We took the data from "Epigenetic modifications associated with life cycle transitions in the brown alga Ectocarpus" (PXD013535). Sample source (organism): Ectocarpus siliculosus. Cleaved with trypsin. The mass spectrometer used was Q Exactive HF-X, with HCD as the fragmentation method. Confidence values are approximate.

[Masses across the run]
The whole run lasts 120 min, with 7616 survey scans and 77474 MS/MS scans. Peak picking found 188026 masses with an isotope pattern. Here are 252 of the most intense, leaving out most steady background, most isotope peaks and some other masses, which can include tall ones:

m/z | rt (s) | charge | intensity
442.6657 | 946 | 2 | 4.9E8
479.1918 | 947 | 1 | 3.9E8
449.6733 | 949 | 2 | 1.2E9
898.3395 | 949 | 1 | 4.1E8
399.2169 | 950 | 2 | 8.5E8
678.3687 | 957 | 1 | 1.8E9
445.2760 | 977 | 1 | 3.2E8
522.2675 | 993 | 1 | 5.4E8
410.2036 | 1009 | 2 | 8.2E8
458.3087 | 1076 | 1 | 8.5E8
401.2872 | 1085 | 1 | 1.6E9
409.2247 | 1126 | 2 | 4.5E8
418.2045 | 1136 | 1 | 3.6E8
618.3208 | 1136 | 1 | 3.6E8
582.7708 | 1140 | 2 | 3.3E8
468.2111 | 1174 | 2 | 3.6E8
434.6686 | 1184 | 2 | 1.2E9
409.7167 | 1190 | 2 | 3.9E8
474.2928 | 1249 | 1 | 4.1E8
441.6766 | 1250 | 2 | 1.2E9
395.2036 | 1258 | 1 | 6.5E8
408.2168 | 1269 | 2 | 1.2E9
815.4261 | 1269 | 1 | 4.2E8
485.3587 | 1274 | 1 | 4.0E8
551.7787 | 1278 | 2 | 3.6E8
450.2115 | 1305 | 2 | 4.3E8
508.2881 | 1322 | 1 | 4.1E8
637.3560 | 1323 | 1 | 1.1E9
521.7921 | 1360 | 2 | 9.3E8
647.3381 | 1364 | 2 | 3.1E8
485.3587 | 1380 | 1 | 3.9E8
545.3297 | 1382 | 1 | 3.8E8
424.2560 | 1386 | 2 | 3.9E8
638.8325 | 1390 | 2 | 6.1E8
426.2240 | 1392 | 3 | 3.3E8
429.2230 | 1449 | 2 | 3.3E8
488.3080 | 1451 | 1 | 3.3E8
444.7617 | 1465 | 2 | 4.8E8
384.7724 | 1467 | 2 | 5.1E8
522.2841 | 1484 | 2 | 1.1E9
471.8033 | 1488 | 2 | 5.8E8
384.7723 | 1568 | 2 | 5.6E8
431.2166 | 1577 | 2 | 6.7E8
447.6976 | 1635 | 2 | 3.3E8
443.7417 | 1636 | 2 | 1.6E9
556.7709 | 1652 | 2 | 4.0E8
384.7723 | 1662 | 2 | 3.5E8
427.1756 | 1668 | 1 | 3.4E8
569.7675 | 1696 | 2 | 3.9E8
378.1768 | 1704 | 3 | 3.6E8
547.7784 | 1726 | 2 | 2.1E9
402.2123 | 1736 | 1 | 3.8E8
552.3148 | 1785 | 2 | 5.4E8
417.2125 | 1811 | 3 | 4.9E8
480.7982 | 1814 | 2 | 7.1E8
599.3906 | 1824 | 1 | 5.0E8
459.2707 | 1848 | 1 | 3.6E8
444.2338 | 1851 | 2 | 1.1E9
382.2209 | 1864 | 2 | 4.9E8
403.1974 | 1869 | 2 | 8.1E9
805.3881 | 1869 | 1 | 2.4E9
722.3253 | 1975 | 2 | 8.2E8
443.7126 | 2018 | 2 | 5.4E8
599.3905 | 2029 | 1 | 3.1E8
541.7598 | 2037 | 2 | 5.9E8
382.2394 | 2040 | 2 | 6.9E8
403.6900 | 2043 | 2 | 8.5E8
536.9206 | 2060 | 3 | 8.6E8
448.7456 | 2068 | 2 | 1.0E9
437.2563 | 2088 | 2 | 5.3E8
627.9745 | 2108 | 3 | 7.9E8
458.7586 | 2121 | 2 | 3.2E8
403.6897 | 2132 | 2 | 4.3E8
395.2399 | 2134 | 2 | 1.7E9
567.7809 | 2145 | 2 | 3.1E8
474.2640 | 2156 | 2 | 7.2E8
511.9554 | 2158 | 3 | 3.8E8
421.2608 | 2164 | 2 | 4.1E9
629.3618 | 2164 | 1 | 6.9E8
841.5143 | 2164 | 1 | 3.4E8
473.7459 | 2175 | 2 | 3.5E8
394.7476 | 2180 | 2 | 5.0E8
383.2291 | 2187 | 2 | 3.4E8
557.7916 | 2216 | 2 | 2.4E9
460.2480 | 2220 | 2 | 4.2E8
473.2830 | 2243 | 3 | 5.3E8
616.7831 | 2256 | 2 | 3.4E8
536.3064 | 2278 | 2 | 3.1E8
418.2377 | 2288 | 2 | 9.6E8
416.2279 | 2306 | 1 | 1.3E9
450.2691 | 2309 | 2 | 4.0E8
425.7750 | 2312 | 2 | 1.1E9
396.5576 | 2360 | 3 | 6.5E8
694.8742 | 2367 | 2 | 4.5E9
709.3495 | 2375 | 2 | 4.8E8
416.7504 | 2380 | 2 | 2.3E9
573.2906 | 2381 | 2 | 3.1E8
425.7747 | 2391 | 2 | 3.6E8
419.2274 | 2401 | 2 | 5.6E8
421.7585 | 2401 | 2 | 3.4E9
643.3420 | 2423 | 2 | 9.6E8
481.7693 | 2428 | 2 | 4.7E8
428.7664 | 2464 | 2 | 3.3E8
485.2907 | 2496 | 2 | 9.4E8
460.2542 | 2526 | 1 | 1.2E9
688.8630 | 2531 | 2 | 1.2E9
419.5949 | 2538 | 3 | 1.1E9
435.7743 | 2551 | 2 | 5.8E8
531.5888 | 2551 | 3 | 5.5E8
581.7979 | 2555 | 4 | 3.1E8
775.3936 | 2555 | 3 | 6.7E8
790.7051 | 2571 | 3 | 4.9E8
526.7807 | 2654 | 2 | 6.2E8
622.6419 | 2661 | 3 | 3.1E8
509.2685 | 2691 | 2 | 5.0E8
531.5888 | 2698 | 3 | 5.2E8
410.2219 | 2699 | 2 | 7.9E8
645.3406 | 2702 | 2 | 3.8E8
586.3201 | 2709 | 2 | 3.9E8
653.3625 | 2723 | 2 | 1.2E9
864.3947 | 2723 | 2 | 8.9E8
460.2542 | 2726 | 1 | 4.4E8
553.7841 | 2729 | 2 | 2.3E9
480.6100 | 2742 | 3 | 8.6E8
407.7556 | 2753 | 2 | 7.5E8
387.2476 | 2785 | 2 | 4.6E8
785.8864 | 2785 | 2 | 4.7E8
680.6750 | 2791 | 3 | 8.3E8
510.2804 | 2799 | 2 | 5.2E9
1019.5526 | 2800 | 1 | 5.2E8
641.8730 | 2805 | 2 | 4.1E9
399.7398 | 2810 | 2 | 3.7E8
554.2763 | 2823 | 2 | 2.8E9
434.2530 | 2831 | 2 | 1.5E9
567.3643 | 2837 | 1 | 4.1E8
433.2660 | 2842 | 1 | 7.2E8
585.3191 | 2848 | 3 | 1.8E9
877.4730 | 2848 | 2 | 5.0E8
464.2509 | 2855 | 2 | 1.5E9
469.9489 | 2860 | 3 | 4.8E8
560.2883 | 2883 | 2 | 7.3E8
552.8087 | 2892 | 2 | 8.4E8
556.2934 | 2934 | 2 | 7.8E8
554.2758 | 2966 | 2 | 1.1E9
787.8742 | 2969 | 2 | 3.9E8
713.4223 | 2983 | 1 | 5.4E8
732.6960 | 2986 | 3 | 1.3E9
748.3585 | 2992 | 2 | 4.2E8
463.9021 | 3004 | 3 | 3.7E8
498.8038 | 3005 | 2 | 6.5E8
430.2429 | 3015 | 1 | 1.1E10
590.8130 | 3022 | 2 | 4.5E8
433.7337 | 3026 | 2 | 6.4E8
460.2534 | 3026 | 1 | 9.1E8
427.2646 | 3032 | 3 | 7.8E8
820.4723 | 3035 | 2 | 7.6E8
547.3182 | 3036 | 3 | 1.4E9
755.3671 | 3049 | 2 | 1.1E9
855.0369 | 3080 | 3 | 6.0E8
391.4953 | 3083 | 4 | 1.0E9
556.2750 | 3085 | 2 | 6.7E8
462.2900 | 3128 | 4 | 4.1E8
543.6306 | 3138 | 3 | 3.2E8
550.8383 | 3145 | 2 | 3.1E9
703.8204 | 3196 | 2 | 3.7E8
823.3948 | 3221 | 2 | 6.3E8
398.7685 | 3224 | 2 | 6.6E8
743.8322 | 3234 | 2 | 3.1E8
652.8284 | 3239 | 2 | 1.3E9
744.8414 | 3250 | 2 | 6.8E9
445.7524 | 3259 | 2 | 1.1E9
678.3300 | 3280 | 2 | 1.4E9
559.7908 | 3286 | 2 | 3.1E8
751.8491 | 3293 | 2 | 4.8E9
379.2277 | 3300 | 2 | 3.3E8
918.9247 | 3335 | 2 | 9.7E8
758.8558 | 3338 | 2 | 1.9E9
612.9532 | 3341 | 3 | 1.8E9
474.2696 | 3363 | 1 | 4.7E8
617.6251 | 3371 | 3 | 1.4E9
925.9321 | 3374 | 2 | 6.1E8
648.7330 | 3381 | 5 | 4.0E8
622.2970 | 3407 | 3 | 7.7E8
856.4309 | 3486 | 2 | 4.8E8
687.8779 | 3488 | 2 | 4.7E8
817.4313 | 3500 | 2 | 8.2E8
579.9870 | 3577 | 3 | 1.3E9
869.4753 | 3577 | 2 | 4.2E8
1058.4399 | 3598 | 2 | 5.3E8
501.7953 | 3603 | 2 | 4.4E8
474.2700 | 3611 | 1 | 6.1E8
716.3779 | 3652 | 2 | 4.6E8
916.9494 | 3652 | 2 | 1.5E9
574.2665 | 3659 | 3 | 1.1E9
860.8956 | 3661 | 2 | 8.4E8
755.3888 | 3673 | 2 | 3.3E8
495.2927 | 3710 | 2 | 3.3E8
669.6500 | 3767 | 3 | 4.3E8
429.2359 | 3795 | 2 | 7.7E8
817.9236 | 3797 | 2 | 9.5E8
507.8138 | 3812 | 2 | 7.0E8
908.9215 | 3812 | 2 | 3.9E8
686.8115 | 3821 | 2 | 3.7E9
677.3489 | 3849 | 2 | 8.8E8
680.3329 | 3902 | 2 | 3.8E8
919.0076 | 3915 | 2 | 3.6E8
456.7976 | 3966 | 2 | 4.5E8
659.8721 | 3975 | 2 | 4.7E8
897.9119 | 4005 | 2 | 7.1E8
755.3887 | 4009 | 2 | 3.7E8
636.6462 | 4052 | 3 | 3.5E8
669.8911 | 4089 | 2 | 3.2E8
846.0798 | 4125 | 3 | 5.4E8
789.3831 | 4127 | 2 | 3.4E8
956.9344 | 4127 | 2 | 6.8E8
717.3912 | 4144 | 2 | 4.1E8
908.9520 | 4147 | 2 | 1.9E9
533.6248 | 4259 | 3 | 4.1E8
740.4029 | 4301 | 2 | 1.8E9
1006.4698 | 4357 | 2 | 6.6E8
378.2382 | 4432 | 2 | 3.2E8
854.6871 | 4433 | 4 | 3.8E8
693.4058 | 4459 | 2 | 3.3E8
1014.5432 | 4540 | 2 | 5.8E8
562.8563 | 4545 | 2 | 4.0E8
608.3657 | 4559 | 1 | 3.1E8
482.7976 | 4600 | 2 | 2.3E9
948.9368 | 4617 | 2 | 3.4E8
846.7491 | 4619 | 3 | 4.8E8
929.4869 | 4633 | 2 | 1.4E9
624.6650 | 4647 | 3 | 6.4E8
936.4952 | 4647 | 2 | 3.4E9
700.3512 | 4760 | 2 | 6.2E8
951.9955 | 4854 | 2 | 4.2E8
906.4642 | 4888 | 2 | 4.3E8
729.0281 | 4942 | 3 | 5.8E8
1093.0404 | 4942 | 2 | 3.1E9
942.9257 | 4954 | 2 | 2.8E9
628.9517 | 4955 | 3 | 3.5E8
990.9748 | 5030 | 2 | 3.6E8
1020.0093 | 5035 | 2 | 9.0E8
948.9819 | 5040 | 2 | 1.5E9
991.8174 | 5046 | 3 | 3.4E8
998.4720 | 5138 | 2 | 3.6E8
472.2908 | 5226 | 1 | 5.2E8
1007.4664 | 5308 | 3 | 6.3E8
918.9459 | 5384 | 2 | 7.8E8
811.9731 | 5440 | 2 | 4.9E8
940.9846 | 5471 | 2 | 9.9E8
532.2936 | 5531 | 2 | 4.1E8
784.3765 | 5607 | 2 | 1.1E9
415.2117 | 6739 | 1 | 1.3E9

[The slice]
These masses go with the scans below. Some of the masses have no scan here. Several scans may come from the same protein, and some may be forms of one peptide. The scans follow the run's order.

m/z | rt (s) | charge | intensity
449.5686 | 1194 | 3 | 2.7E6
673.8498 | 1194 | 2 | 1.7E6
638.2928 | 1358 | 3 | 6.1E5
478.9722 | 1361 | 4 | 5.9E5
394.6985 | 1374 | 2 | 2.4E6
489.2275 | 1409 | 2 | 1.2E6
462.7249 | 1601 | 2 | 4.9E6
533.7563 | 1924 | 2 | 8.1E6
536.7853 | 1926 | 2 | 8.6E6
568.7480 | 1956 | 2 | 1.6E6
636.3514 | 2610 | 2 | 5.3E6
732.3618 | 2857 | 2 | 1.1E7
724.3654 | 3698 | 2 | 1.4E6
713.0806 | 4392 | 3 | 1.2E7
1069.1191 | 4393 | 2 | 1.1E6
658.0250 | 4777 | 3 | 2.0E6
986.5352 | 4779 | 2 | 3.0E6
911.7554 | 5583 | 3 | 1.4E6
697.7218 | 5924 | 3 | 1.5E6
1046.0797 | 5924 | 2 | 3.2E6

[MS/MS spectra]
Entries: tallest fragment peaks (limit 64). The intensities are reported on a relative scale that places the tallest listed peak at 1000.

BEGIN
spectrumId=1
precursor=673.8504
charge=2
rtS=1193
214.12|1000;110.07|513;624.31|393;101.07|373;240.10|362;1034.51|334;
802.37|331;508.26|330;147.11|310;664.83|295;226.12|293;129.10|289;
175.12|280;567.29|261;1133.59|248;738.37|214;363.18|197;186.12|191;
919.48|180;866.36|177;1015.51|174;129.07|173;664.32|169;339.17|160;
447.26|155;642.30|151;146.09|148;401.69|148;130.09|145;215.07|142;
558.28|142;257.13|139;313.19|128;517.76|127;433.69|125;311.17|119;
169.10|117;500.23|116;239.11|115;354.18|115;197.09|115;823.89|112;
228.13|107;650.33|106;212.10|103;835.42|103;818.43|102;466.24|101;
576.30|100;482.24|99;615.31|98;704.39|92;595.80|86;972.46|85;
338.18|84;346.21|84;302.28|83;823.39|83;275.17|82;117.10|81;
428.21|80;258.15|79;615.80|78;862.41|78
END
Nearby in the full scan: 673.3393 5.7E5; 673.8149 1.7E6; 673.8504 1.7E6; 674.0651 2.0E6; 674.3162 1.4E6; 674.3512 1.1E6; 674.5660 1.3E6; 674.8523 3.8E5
Sequence: VNVDTNKETAQK
ID confidence: 0.99
Protein: Thioredoxin domain-containing protein (Esi_0118_0045, D7FI80)
Fragment annotation: 101.07 is imm Q, 129.10 is y1-18, 130.09 is y1-17, 147.11 is y1, 186.12 is a2, 197.09 is b2-17, 214.12 is b2, 258.15 is y2-17, 275.17 is y2, 313.19 is b3, 346.21 is y3, 428.21 is b4, 447.26 is y4, 517.76 is y9^2, 558.28 is y5-18, 567.29 is y10^2, 576.30 is y5, 615.31 is y11-18^2, 615.80 is y11-17^2, 624.31 is y11^2, 704.39 is y6, 818.43 is y7, 919.48 is y8, 1034.51 is y9, 1133.59 is y10

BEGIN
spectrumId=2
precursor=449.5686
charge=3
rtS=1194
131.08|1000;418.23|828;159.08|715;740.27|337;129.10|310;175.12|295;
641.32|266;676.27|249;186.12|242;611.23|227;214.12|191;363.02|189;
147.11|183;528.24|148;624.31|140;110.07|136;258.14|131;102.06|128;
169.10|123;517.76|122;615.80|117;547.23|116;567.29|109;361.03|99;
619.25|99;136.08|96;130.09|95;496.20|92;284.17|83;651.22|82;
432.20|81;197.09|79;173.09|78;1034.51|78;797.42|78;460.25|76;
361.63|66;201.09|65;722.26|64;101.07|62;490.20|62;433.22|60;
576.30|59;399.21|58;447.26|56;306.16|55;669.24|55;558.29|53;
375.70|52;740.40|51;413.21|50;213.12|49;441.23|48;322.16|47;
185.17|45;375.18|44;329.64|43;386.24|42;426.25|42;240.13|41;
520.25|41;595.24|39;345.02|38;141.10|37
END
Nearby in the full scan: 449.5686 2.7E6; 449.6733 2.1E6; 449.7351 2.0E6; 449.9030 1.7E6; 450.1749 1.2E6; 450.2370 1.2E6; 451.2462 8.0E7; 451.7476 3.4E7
Same neutral mass as scan 1, in a different charge state and at about the same time. Shared peaks include scan 1's b2, y1, y4, y5, y9, y9^2, y10^2 and y11^2.
Sequence: VNVDTNKETAQK
ID confidence: 0.99
Protein: Thioredoxin domain-containing protein (Esi_0118_0045, D7FI80)
Fragment annotation: 101.07 is imm Q, 102.06 is imm E, 129.10 is y1-18, 130.09 is y1-17, 147.11 is y1, 186.12 is a2, 197.09 is b2-17, 214.12 is b2, 258.14 is y2-17, 447.26 is y4, 460.25 is y8^2, 517.76 is y9^2, 558.29 is y5-18, 567.29 is y10^2, 576.30 is y5, 615.80 is y11-17^2, 624.31 is y11^2, 1034.51 is y9
Probably co-isolated: TGVIDEHK [z=2] - 159.08 is b2, 284.17 is y2, 413.21 is y3, 528.24 is y4, 641.32 is y5, 797.42 is y7

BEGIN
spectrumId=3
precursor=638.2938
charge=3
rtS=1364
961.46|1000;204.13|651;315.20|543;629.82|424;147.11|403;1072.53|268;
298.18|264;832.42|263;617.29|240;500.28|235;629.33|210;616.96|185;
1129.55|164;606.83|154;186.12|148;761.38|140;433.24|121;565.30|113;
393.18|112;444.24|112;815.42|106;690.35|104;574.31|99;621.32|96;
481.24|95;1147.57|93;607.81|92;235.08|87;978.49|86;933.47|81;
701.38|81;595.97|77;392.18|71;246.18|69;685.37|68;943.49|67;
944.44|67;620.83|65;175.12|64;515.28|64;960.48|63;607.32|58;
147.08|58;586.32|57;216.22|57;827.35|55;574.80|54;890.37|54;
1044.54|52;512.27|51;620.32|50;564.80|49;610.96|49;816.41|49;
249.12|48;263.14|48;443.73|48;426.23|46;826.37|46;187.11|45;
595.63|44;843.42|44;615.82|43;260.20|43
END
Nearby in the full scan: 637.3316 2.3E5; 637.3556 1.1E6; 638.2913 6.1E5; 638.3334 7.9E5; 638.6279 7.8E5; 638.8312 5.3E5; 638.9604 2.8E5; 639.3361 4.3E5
Sequence: VREM(ox)QDDHHLDGM(ox)GIK
ID confidence: 0.90
Protein: Dihydrolipoamide dehydrogenase (GCSL, D8LL48)
Fragment annotation: 147.11 is y1, 260.20 is y2, 443.73 is y8^2, 616.96 is prec-64^3, 617.29 is prec-64^3+i, 826.37 is b7-64, 890.37 is b7

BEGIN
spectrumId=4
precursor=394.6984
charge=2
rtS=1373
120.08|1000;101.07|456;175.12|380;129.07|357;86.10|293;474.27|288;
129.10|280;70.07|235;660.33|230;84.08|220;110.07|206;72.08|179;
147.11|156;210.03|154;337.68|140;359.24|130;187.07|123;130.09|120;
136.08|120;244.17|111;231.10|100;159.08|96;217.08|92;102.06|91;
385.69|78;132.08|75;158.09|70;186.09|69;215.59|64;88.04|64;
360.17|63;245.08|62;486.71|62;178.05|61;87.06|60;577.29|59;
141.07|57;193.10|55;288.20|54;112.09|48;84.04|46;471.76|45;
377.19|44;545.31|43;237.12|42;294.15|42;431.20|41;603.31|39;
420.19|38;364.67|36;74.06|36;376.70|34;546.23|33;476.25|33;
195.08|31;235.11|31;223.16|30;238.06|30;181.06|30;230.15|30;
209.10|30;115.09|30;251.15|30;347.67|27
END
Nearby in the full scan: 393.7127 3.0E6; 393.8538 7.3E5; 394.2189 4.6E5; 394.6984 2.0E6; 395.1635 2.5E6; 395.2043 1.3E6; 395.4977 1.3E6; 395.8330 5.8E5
Sequence: GAGEDALR
ID confidence: 0.90
Protein: Thioredoxin domain-containing protein (Esi_0118_0045, D7FI80)
Fragment annotation: 84.04 is imm E-18, 86.10 is imm L/I, 88.04 is imm D, 101.07 is a2, 102.06 is imm E, 112.09 is imm R-17, 129.07 is b2, 158.09 is a3, 175.12 is y1, 186.09 is b3, 288.20 is y2, 359.24 is y3, 385.69 is prec-18^2, 474.27 is y4, 603.31 is y5, 660.33 is y6

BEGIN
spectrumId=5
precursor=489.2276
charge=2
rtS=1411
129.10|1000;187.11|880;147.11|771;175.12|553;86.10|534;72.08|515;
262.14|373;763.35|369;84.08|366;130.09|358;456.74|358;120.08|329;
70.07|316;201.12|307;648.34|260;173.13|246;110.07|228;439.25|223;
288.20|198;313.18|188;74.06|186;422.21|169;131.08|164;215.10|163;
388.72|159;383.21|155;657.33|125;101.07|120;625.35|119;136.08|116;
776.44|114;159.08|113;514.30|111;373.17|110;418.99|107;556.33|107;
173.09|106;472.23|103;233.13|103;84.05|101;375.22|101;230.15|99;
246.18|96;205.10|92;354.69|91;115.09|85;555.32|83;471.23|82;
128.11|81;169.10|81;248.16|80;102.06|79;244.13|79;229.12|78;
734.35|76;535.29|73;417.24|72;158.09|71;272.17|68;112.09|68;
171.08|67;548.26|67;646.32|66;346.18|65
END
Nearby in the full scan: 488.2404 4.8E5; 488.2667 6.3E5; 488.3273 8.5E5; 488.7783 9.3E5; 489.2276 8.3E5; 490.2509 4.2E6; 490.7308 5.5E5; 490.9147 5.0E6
Sequence: DVGGTC(cam)VNR
ID confidence: 0.90
Protein: Dihydrolipoamide dehydrogenase (GCSL, D8LL48)
Fragment annotation: 72.08 is imm V, 74.06 is imm T, 112.09 is imm R-17, 158.09 is y1-17, 175.12 is y1, 187.11 is a2, 215.10 is b2, 244.13 is a3, 373.17 is y7-18^2, 548.26 is y4, 763.35 is y7

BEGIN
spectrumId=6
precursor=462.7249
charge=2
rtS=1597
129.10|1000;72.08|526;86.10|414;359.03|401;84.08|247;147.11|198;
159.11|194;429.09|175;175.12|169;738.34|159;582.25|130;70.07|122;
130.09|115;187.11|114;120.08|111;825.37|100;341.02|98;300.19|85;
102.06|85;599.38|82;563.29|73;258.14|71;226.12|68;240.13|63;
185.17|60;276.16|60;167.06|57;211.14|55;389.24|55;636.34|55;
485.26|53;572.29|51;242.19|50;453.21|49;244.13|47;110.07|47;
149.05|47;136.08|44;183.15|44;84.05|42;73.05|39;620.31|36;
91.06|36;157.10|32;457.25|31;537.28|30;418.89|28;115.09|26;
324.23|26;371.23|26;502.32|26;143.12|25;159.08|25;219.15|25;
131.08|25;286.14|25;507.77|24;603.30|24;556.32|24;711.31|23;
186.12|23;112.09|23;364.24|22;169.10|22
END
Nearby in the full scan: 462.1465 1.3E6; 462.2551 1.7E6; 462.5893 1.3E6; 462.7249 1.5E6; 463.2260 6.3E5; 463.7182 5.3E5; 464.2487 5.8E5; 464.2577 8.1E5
Sequence: VSGVEYDR
ID confidence: 0.99
Protein: Dihydrolipoamide dehydrogenase (GCSL, D8LL48)
Fragment annotation: 72.08 is imm V, 84.05 is imm E-18, 102.06 is imm E, 112.09 is imm R-17, 136.08 is imm Y, 159.11 is a2, 169.10 is b2-18, 175.12 is y1, 187.11 is b2, 226.12 is b3-18, 244.13 is b3, 286.14 is int GVE, 453.21 is y3, 582.25 is y4, 738.34 is y6, 825.37 is y7

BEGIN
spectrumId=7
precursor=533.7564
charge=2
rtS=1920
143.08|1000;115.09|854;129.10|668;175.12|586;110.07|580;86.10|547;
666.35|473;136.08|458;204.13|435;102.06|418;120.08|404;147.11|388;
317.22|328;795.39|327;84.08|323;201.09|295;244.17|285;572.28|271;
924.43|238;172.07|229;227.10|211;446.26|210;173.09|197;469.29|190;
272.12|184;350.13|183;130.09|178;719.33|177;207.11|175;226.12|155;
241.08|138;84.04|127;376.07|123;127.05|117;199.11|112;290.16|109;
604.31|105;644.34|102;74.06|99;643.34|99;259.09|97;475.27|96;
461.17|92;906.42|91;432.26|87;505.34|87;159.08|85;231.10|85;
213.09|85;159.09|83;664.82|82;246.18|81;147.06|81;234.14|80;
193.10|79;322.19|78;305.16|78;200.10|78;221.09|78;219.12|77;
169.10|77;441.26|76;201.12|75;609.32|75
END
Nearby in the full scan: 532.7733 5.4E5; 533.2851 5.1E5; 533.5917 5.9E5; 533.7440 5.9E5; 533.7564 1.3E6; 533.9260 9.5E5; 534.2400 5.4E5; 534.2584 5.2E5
Sequence: AAEEGYELGK
ID confidence: 0.99
Protein: Dihydrolipoamide dehydrogenase (GCSL, D8LL48)
Fragment annotation: 84.04 is imm E-18, 84.08 is imm K-17, 86.10 is imm L/I, 102.06 is imm E, 115.09 is a2, 129.10 is y1-18, 130.09 is y1-17, 136.08 is imm Y, 143.08 is b2, 147.11 is y1, 173.09 is int AE-28, 193.10 is int GY-28, 201.09 is int AE, 204.13 is y2, 221.09 is int GY, 231.10 is int EE-28, 241.08 is int EE-18, 259.09 is int EE, 272.12 is b3, 317.22 is y3, 350.13 is int EGY, 446.26 is y4, 609.32 is y5, 666.35 is y6, 795.39 is y7, 906.42 is y8-18, 924.43 is y8

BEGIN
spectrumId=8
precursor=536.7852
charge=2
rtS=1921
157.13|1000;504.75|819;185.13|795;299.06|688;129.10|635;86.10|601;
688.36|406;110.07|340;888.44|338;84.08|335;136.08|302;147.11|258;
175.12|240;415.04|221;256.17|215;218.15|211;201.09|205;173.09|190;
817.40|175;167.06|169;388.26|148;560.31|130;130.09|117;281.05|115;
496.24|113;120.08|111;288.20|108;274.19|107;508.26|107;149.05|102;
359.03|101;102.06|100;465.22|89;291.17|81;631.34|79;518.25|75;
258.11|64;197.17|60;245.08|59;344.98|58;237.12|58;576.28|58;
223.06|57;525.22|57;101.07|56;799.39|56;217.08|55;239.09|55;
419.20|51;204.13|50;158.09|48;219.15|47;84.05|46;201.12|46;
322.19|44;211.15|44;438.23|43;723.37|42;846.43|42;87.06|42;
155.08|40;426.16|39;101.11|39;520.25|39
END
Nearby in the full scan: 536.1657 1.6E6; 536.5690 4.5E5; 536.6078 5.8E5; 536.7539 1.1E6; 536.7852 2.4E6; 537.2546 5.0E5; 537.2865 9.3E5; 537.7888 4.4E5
Sequence: ALAEGAGDGIAK
ID confidence: 0.99
Protein: Dihydrolipoamide dehydrogenase (GCSL, D8LL48)
Fragment annotation: 84.05 is imm E-18, 84.08 is imm K-17, 86.10 is imm L/I, 101.11 is imm K, 102.06 is imm E, 129.10 is y1-18, 130.09 is y1-17, 147.11 is y1, 157.13 is a2, 173.09 is int AE-28, 185.13 is b2, 201.09 is int AE, 201.12 is y2-17, 218.15 is y2, 256.17 is b3, 258.11 is int AEG, 388.26 is y4, 560.31 is y6, 631.34 is y7, 688.36 is y8, 799.39 is y9-18, 817.40 is y9, 888.44 is y10

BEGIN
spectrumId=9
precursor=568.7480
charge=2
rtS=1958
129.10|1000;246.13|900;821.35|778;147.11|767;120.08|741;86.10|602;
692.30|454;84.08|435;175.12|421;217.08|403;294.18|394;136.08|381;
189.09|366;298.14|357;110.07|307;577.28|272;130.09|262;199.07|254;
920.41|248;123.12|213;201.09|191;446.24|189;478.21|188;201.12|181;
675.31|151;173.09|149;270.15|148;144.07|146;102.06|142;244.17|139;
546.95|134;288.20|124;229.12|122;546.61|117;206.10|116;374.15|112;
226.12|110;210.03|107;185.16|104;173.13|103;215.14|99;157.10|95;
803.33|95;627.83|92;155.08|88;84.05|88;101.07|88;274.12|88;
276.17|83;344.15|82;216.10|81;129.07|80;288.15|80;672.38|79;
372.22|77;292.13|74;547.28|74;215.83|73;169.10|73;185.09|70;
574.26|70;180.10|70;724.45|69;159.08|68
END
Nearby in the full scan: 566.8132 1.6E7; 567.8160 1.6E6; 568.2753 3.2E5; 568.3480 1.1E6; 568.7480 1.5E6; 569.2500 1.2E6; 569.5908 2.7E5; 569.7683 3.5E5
Sequence: DTVEDVC(pam)ER
ID confidence: 0.75
Protein: Thioredoxin domain-containing protein (Esi_0118_0045, D7FI80), if the peptide is right
Fragment annotation: 84.05 is imm E-18, 102.06 is imm E, 175.12 is y1, 189.09 is a2, 199.07 is b2-18, 217.08 is b2, 298.14 is b3-18, 344.15 is int VED, 478.21 is y3, 577.28 is y4, 692.30 is y5, 803.33 is y6-18, 821.35 is y6, 920.41 is y7

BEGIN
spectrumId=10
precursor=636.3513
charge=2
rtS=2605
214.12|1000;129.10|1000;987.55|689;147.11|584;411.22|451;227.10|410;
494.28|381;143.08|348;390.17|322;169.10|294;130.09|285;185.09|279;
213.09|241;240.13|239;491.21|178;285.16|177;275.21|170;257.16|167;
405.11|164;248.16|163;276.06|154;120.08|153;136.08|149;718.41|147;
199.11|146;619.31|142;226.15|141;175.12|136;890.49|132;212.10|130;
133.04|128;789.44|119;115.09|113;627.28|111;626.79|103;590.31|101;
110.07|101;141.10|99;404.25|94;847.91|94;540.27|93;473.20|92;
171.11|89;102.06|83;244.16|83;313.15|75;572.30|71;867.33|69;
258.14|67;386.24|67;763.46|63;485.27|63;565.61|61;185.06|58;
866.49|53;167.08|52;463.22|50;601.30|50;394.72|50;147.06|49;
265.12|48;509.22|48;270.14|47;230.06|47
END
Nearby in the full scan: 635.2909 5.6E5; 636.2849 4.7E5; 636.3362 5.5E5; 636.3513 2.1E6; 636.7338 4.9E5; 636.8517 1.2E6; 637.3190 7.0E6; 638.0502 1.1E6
Sequence: AAAAPTATELTVR
ID confidence: 0.99
Protein: Thioredoxin domain-containing protein (Esi_0118_0045, D7FI80)
Fragment annotation: 102.06 is imm E, 115.09 is a2, 143.08 is b2, 175.12 is y1, 214.12 is b3, 240.13 is int AAP, 257.16 is y2-17, 270.14 is int APT, 285.16 is b4, 485.27 is y9-18^2, 494.28 is y9^2, 718.41 is y6, 789.44 is y7, 890.49 is y8, 987.55 is y9

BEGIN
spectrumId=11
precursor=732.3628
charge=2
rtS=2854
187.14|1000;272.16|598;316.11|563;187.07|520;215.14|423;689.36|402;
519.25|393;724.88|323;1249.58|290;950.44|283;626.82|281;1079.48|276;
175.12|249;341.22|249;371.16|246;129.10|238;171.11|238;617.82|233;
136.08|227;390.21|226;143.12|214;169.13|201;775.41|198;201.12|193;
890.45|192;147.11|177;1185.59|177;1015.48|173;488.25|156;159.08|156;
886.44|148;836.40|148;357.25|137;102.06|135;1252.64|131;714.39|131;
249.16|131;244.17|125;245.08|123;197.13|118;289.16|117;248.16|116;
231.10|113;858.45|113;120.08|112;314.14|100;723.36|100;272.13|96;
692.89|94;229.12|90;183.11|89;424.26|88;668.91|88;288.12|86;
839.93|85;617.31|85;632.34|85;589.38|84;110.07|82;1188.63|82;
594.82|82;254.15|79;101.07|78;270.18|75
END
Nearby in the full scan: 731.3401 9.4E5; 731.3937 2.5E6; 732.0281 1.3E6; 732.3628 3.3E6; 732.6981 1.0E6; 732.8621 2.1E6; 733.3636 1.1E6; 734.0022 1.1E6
Sequence: TLGLENM(ox)GIETNR
ID confidence: 0.99
Protein: Dihydrolipoamide dehydrogenase (GCSL, D8LL48)
Fragment annotation: 102.06 is imm E, 175.12 is y1, 187.14 is a2, 197.13 is b2-18, 215.14 is b2, 244.17 is a3, 254.15 is b3-18, 272.16 is b3, 289.16 is y2, 390.21 is y3, 519.25 is y4, 632.34 is y5, 689.36 is y6, 723.36 is prec-18^2, 836.40 is y7, 886.44 is y8-64, 950.44 is y8, 1015.48 is y9-64, 1079.48 is y9, 1185.59 is y11-64, 1249.58 is y11

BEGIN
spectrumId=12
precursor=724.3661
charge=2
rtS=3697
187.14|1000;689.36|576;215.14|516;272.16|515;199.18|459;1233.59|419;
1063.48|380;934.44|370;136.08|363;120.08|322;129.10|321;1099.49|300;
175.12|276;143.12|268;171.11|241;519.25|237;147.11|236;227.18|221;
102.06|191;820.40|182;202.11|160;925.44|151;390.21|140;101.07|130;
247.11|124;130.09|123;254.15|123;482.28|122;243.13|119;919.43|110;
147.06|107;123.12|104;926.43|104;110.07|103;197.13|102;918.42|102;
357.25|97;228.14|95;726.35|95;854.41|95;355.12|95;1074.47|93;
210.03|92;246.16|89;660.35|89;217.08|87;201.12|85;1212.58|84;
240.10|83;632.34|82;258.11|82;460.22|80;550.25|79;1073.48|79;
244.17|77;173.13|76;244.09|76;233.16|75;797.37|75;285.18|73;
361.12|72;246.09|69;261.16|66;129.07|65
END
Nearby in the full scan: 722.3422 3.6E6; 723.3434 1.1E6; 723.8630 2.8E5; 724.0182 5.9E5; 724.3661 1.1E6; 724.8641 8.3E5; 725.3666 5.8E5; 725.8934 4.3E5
Against scan 11, the neutral mass is about 15.99 Da lighter. Shared peaks include scan 11's b2, b3, y1, y3, y4, y5 and y6. Moved by the same mass: scan 11's y7 to 820.40, y8 to 934.44, y9 to 1063.48, y11 to 1233.59.
Sequence: TLGLENMGIETNR
ID confidence: 0.99
Protein: Dihydrolipoamide dehydrogenase (GCSL, D8LL48)
Fragment annotation: 102.06 is imm E, 143.12 is int LG-28, 171.11 is int LG, 175.12 is y1, 187.14 is a2, 197.13 is b2-18, 215.14 is b2, 243.13 is int LE, 244.09 is int EN, 244.17 is a3, 246.09 is int NM, 254.15 is b3-18, 272.16 is b3, 390.21 is y3, 519.25 is y4, 632.34 is y5, 689.36 is y6, 820.40 is y7, 934.44 is y8, 1063.48 is y9, 1233.59 is y11

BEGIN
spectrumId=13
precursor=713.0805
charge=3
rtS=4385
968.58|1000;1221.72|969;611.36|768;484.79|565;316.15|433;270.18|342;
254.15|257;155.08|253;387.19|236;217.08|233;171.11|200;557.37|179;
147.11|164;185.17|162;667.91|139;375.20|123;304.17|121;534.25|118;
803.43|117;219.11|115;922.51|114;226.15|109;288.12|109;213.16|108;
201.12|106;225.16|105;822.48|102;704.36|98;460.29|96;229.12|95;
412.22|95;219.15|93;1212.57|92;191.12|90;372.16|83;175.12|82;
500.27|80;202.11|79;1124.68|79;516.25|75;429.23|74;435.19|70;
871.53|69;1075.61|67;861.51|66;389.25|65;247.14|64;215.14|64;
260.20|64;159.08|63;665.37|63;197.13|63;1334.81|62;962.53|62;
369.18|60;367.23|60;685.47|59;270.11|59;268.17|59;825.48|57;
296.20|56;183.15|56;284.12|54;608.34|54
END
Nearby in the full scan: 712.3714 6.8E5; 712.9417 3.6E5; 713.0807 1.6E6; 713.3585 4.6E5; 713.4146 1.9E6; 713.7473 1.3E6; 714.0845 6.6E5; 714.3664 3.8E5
Sequence: LGVFASEVIPGVPGEKPVTIK
ID confidence: 0.99
Protein: Dihydrolipoamide dehydrogenase (GCSL, D8LL48)
Fragment annotation: 147.11 is y1, 155.08 is int PG, 159.08 is int AS, 171.11 is b2, 185.17 is int VI-28, 191.12 is int FA-28, 197.13 is int VP, 201.12 is int VT, 213.16 is int VI, 215.14 is int TI, 217.08 is int SE, 219.11 is int FA, 219.15 is int VF-28, 226.15 is int KP, 229.12 is int EV, 247.14 is int VF, 254.15 is int PGV, 260.20 is y2, 268.17 is int IPG, 270.18 is b3, 284.12 is int PGE, 288.12 is int ASE, 304.17 is int GVF, 316.15 is int SEV, 367.23 is int VIPG, 375.20 is int GVFA, 387.19 is int ASEV, 412.22 is int PGEK, 429.23 is int SEVI, 435.19 is int FASE, 484.79 is y9^2, 557.37 is y5, 608.34 is int PGEKPV, 611.36 is y12^2, 667.91 is y13^2, 704.36 is b7, 803.43 is b8, 825.48 is y16^2, 871.53 is y8, 968.58 is y9, 1221.72 is y12, 1334.81 is y13

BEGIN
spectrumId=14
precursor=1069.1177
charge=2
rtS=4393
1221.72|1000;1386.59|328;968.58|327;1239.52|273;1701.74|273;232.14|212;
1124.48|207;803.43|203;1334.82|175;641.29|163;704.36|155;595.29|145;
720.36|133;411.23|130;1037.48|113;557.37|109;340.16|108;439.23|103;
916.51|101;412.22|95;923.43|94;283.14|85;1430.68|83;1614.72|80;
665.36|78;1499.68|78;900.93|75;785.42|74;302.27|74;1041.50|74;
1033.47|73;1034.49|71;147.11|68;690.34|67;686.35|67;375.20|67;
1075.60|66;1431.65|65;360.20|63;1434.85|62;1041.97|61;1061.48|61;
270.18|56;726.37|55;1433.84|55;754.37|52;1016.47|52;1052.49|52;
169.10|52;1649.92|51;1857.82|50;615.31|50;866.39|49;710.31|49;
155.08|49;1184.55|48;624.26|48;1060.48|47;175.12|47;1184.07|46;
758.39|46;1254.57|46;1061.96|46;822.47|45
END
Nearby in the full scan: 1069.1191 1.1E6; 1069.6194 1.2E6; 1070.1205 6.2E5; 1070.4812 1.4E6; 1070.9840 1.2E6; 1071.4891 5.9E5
The same neutral mass as scan 13, at another charge and at about the same time. The peaks in common include that scan's b3, b7, b8, y1, y5, y9, y12 and y13.
Sequence: LGVFASEVIPGVPGEKPVTIK
ID confidence: 0.90
Protein: Dihydrolipoamide dehydrogenase (GCSL, D8LL48)
Fragment annotation: 147.11 is y1, 270.18 is b3, 375.20 is int GVFA, 412.22 is int PGEK, 557.37 is y5, 686.35 is b7-18, 704.36 is b7, 785.42 is b8-18, 803.43 is b8, 916.51 is b9, 968.58 is y9, 1221.72 is y12, 1334.82 is y13

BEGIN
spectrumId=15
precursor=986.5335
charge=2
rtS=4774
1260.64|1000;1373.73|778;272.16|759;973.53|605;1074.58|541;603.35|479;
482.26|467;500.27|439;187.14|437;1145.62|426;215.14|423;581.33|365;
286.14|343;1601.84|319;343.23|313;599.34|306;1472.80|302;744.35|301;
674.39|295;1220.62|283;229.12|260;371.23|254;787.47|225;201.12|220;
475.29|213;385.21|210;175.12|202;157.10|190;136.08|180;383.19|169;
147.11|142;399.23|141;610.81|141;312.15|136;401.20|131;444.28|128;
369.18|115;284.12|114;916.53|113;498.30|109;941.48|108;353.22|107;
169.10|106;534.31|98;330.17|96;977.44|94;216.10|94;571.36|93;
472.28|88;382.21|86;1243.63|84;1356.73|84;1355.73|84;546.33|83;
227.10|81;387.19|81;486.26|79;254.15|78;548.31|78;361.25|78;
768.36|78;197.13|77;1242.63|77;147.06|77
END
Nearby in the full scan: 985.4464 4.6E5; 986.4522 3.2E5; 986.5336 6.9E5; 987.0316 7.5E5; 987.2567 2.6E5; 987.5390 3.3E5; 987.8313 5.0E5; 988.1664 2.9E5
Sequence: TLGVEVIDATGELAGANTIK
ID confidence: 0.99
Protein: Dihydrolipoamide dehydrogenase (GCSL, D8LL48)
Fragment annotation: 147.11 is y1, 157.10 is int GV, 187.14 is a2, 197.13 is b2-18, 201.12 is int VE-28, 215.14 is b2, 216.10 is int NT, 229.12 is int VE, 254.15 is b3-18, 272.16 is b3, 286.14 is int GVE, 343.23 is y3-18, 353.22 is b4-18, 361.25 is y3, 371.23 is b4, 385.21 is int GVEV, 399.23 is int LGVE, 401.20 is int IDAT, 472.28 is a5, 475.29 is y4, 482.26 is b5-18, 500.27 is b5, 546.33 is y5, 581.33 is b6-18, 599.34 is b6, 603.35 is y6, 674.39 is y7, 787.47 is y8, 973.53 is y10, 1074.58 is y11, 1145.62 is y12, 1242.63 is y13-18, 1243.63 is y13-18+i, 1260.64 is y13, 1355.73 is y14-18, 1356.73 is y14-18+i, 1373.73 is y14, 1472.80 is y15, 1601.84 is y16

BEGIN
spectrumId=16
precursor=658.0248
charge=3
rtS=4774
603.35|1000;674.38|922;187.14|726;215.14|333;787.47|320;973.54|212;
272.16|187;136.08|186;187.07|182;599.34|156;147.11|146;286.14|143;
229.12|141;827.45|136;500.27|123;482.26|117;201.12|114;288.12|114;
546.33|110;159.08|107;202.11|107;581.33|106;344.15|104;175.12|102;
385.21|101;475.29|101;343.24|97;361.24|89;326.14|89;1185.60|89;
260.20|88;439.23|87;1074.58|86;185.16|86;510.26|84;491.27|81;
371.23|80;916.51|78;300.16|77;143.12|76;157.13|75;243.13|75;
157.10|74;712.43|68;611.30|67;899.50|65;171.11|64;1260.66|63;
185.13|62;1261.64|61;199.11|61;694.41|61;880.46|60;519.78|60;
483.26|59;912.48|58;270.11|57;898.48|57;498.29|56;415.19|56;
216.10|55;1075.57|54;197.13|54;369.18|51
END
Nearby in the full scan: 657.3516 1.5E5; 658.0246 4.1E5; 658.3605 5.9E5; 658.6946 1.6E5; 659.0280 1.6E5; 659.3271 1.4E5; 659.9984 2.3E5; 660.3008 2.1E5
Same neutral mass as scan 15, at another charge and at about the same time. The peaks in common include scan 15's y4, y5, y6, y7, y8, y10, y11 and y13.
Sequence: TLGVEVIDATGELAGANTIK
ID confidence: 0.99
Protein: Dihydrolipoamide dehydrogenase (GCSL, D8LL48)
Fragment annotation: 143.12 is int LG-28, 147.11 is y1, 157.10 is int GV, 157.13 is int LA-28, 159.08 is int TG, 171.11 is int LG, 185.13 is int LA, 187.07 is int DA, 187.14 is a2, 197.13 is b2-18, 201.12 is int VE-28, 215.14 is b2, 216.10 is int NT, 229.12 is int VE, 243.13 is int EL, 260.20 is y2, 270.11 is int DAT-18, 272.16 is b3, 286.14 is int GVE, 288.12 is int DAT, 300.16 is int IDA, 343.24 is y3-18, 344.15 is int GANT, 361.24 is y3, 371.23 is b4, 385.21 is int GVEV, 475.29 is y4, 482.26 is b5-18, 500.27 is b5, 546.33 is y5, 581.33 is b6-18, 599.34 is b6, 603.35 is y6, 674.38 is y7, 694.41 is b7-18, 712.43 is b7, 787.47 is y8, 827.45 is b8, 880.46 is b9-18, 898.48 is b9, 899.50 is y9-17, 916.51 is y9, 973.54 is y10, 1074.58 is y11, 1185.60 is b12, 1260.66 is y13

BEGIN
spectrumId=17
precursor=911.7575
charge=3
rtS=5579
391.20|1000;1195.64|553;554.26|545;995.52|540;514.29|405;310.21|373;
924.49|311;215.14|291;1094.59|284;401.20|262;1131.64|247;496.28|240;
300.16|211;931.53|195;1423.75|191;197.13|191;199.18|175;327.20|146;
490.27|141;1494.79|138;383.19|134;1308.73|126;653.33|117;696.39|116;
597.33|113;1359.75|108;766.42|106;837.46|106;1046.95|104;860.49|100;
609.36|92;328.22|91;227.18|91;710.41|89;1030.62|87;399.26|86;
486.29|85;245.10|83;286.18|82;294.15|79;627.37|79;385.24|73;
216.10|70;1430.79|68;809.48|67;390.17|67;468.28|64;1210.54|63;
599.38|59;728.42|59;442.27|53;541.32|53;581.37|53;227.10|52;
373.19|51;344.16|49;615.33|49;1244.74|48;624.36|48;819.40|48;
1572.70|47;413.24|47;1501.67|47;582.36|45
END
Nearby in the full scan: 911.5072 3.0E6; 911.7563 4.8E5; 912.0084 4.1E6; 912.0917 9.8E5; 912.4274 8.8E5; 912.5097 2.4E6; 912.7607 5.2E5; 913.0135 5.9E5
Sequence: unassigned
Several fragments fit a peptide of similar m/z: ITLADITVASALVYPM(ox)K [z=2] - 215.14 is b2, 294.15 is y2, 328.22 is b3, 391.20 is y3, 399.26 is b4, 514.29 is b5, 554.26 is y4, 627.37 is b6, 653.33 is y5, 728.42 is b7, 766.42 is y6, 837.46 is y7, 924.49 is y8, 995.52 is y9, 1094.59 is y10, 1195.64 is y11, 1308.73 is y12, 1423.75 is y13, 1494.79 is y14

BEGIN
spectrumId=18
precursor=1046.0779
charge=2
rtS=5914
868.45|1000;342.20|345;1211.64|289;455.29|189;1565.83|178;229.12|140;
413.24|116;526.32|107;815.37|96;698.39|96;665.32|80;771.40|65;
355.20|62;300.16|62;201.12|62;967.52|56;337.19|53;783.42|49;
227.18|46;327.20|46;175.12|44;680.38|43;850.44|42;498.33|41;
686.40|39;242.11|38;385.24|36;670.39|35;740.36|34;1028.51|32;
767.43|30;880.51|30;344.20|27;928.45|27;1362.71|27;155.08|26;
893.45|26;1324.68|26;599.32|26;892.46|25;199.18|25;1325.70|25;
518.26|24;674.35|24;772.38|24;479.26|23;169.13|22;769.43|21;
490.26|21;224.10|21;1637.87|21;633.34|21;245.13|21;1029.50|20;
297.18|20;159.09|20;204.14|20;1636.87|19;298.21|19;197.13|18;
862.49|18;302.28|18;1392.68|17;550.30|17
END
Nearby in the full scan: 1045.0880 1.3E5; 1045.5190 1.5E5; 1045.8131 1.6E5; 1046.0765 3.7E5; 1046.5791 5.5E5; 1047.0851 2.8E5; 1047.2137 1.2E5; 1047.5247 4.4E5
Sequence: DIILAPGSLPFVPPGVQADGK
ID confidence: 0.99
Protein: Dihydrolipoamide dehydrogenase (GCSL, D8LL48)
Fragment annotation: 155.08 is int PG, 169.13 is int VP-28, 197.13 is int VP, 199.18 is int II-28, 201.12 is a2, 204.14 is y2, 224.10 is int PGS-18, 227.18 is int II, 229.12 is b2, 242.11 is int PGS, 245.13 is int PF, 298.21 is int ILA, 342.20 is b3, 344.20 is int PFV, 355.20 is int PGSL, 455.29 is b4, 479.26 is int PPGVQ, 498.33 is a5, 518.26 is y5, 526.32 is b5, 550.30 is int PPGVQA, 599.32 is y6-18, 674.35 is y7, 767.43 is b8, 771.40 is y8, 783.42 is y16^2, 850.44 is y9-18, 868.45 is y9, 880.51 is b9, 967.52 is y10, 1211.64 is y12, 1565.83 is y16, 1636.87 is y17, 1637.87 is y17+i

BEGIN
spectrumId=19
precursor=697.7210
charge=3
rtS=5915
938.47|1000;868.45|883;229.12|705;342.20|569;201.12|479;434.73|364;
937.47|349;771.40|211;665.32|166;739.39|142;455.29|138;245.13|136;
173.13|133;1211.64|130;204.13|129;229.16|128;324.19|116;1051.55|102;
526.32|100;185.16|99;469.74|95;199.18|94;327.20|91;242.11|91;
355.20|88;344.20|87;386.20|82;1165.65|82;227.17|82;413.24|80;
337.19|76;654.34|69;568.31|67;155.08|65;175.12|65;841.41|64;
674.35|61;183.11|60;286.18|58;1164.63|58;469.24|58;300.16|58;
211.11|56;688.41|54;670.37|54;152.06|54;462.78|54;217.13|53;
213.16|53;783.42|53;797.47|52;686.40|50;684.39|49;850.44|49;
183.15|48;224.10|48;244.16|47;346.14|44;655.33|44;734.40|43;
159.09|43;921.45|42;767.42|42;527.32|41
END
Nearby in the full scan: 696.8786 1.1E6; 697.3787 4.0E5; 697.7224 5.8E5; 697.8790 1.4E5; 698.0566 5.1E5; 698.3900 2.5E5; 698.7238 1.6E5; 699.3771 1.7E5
Same neutral mass as scan 18, at another charge and at about the same time. The peaks in common include scan 18's b5, b8, y2, y7, y8, y9, y12 and y16^2.
Sequence: DIILAPGSLPFVPPGVQADGK
ID confidence: 0.99
Protein: Dihydrolipoamide dehydrogenase (GCSL, D8LL48)
Fragment annotation: 155.08 is int PG, 199.18 is int II-28, 201.12 is a2, 204.13 is y2, 211.11 is b2-18, 217.13 is int PF-28, 224.10 is int PGS-18, 227.17 is int II, 229.12 is b2, 242.11 is int PGS, 245.13 is int PF, 324.19 is b3-18, 342.20 is b3, 355.20 is int PGSL, 386.20 is y8^2, 434.73 is y9^2, 455.29 is b4, 526.32 is b5, 674.35 is y7, 767.42 is b8, 771.40 is y8, 783.42 is y16^2, 850.44 is y9-18, 868.45 is y9, 1211.64 is y12

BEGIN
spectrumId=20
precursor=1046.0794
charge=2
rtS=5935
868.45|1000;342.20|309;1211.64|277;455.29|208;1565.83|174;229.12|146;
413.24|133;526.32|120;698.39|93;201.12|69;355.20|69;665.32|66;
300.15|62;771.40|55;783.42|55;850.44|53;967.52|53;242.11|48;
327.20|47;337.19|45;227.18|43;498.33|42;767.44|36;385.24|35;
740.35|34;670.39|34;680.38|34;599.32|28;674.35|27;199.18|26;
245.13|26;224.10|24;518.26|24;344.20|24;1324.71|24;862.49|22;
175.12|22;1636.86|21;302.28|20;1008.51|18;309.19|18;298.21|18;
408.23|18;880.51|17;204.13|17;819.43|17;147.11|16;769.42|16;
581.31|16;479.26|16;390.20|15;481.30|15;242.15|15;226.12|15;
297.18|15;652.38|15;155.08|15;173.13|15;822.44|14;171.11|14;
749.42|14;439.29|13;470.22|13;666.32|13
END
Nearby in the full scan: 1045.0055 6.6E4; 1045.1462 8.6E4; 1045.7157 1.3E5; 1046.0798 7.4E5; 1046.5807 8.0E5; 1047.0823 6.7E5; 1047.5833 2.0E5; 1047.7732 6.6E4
Same precursor as scan 18 and at about the same time. The peaks in common include scan 18's y7, y8, y9, y10, y12, y16, y16^2 and y17.
Sequence: DIILAPGSLPFVPPGVQADGK
ID confidence: 0.99
Protein: Dihydrolipoamide dehydrogenase (GCSL, D8LL48)
Fragment annotation: 147.11 is y1, 155.08 is int PG, 199.18 is int II-28, 201.12 is a2, 204.13 is y2, 224.10 is int PGS-18, 226.12 is int APG, 227.18 is int II, 229.12 is b2, 242.11 is int PGS, 245.13 is int PF, 298.21 is int ILA, 342.20 is b3, 344.20 is int PFV, 355.20 is int PGSL, 390.20 is y4, 455.29 is b4, 479.26 is int PPGVQ, 498.33 is a5, 518.26 is y5, 526.32 is b5, 599.32 is y6-18, 674.35 is y7, 749.42 is b8-18, 767.44 is b8, 771.40 is y8, 783.42 is y16^2, 850.44 is y9-18, 862.49 is b9-18, 868.45 is y9, 880.51 is b9, 967.52 is y10, 1211.64 is y12, 1324.71 is y13, 1565.83 is y16, 1636.86 is y17

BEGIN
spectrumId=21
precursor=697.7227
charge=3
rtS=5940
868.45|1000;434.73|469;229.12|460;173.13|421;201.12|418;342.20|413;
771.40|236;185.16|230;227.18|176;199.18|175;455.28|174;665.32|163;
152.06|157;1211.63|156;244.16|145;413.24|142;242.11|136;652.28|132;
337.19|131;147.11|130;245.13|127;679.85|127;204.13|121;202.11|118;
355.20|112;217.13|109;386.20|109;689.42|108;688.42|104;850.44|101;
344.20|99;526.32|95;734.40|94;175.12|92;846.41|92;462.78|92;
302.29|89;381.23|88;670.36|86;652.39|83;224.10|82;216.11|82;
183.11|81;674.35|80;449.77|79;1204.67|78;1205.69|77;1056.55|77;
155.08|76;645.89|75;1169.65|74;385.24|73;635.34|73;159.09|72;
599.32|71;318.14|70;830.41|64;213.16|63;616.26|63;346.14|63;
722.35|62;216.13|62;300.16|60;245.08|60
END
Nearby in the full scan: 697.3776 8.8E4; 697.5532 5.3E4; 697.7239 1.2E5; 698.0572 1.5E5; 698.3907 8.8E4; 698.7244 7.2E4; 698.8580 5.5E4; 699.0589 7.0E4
The same neutral mass as scan 20, in a different charge state and at about the same time. Recurring here: that scan's b4, b5, y1, y2, y7, y8, y9 and y12.
Sequence: DIILAPGSLPFVPPGVQADGK
ID confidence: 0.99
Protein: Dihydrolipoamide dehydrogenase (GCSL, D8LL48)
Fragment annotation: 147.11 is y1, 155.08 is int PG, 199.18 is int II-28, 201.12 is a2, 204.13 is y2, 217.13 is int PF-28, 224.10 is int PGS-18, 227.18 is int II, 229.12 is b2, 242.11 is int PGS, 245.13 is int PF, 300.16 is y6-18^2, 342.20 is b3, 344.20 is int PFV, 355.20 is int PGSL, 386.20 is y8^2, 434.73 is y9^2, 455.28 is b4, 526.32 is b5, 599.32 is y6-18, 674.35 is y7, 771.40 is y8, 850.44 is y9-18, 868.45 is y9, 1205.69 is b12-18, 1211.63 is y12

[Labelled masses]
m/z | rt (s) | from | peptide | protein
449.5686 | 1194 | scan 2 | VNVDTNKETAQK | Thioredoxin domain-containing protein (D7FI80)
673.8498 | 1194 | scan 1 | VNVDTNKETAQK | Thioredoxin domain-containing protein (D7FI80)
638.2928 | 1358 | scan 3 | VREM(ox)QDDHHLDGM(ox)GIK | GCSL
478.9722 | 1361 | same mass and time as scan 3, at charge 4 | VREM(ox)QDDHHLDGM(ox)GIK | GCSL
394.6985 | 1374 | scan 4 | GAGEDALR | Thioredoxin domain-containing protein (D7FI80)
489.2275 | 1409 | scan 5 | DVGGTC(cam)VNR | GCSL
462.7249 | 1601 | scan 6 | VSGVEYDR | GCSL
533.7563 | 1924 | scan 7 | AAEEGYELGK | GCSL
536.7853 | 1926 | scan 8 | ALAEGAGDGIAK | GCSL
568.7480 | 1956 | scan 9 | DTVEDVC(pam)ER (uncertain) | Thioredoxin domain-containing protein (D7FI80), if the peptide is right
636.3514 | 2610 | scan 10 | AAAAPTATELTVR | Thioredoxin domain-containing protein (D7FI80)
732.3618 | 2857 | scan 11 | TLGLENM(ox)GIETNR | GCSL
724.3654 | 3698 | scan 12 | TLGLENMGIETNR | GCSL
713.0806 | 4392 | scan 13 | LGVFASEVIPGVPGEKPVTIK | GCSL
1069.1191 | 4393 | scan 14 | LGVFASEVIPGVPGEKPVTIK | GCSL
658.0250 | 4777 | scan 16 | TLGVEVIDATGELAGANTIK | GCSL
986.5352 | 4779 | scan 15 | TLGVEVIDATGELAGANTIK | GCSL
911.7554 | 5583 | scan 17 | unassigned | -
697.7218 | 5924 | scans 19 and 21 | DIILAPGSLPFVPPGVQADGK | GCSL
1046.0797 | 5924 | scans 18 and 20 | DIILAPGSLPFVPPGVQADGK | GCSL

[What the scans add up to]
- Scans 1, 2, 4 and 10: 3 peptides of Thioredoxin domain-containing protein (Esi_0118_0045, D7FI80). These scans cover residues 30-42, 191-202 and 225-232 of its 239 residues. Scan 9 may belong here too.
- Scans 3, 5, 6, 7, 8, 11, 12, 13, 14, 15, 16, 18, 19, 20 and 21: 9 peptides of Dihydrolipoamide dehydrogenase (GCSL, D8LL48). These scans cover residues 101-109, 124-147, 171-190, 202-222, 298-318, 348-360, 446-455 and 466-477 of its 544 residues.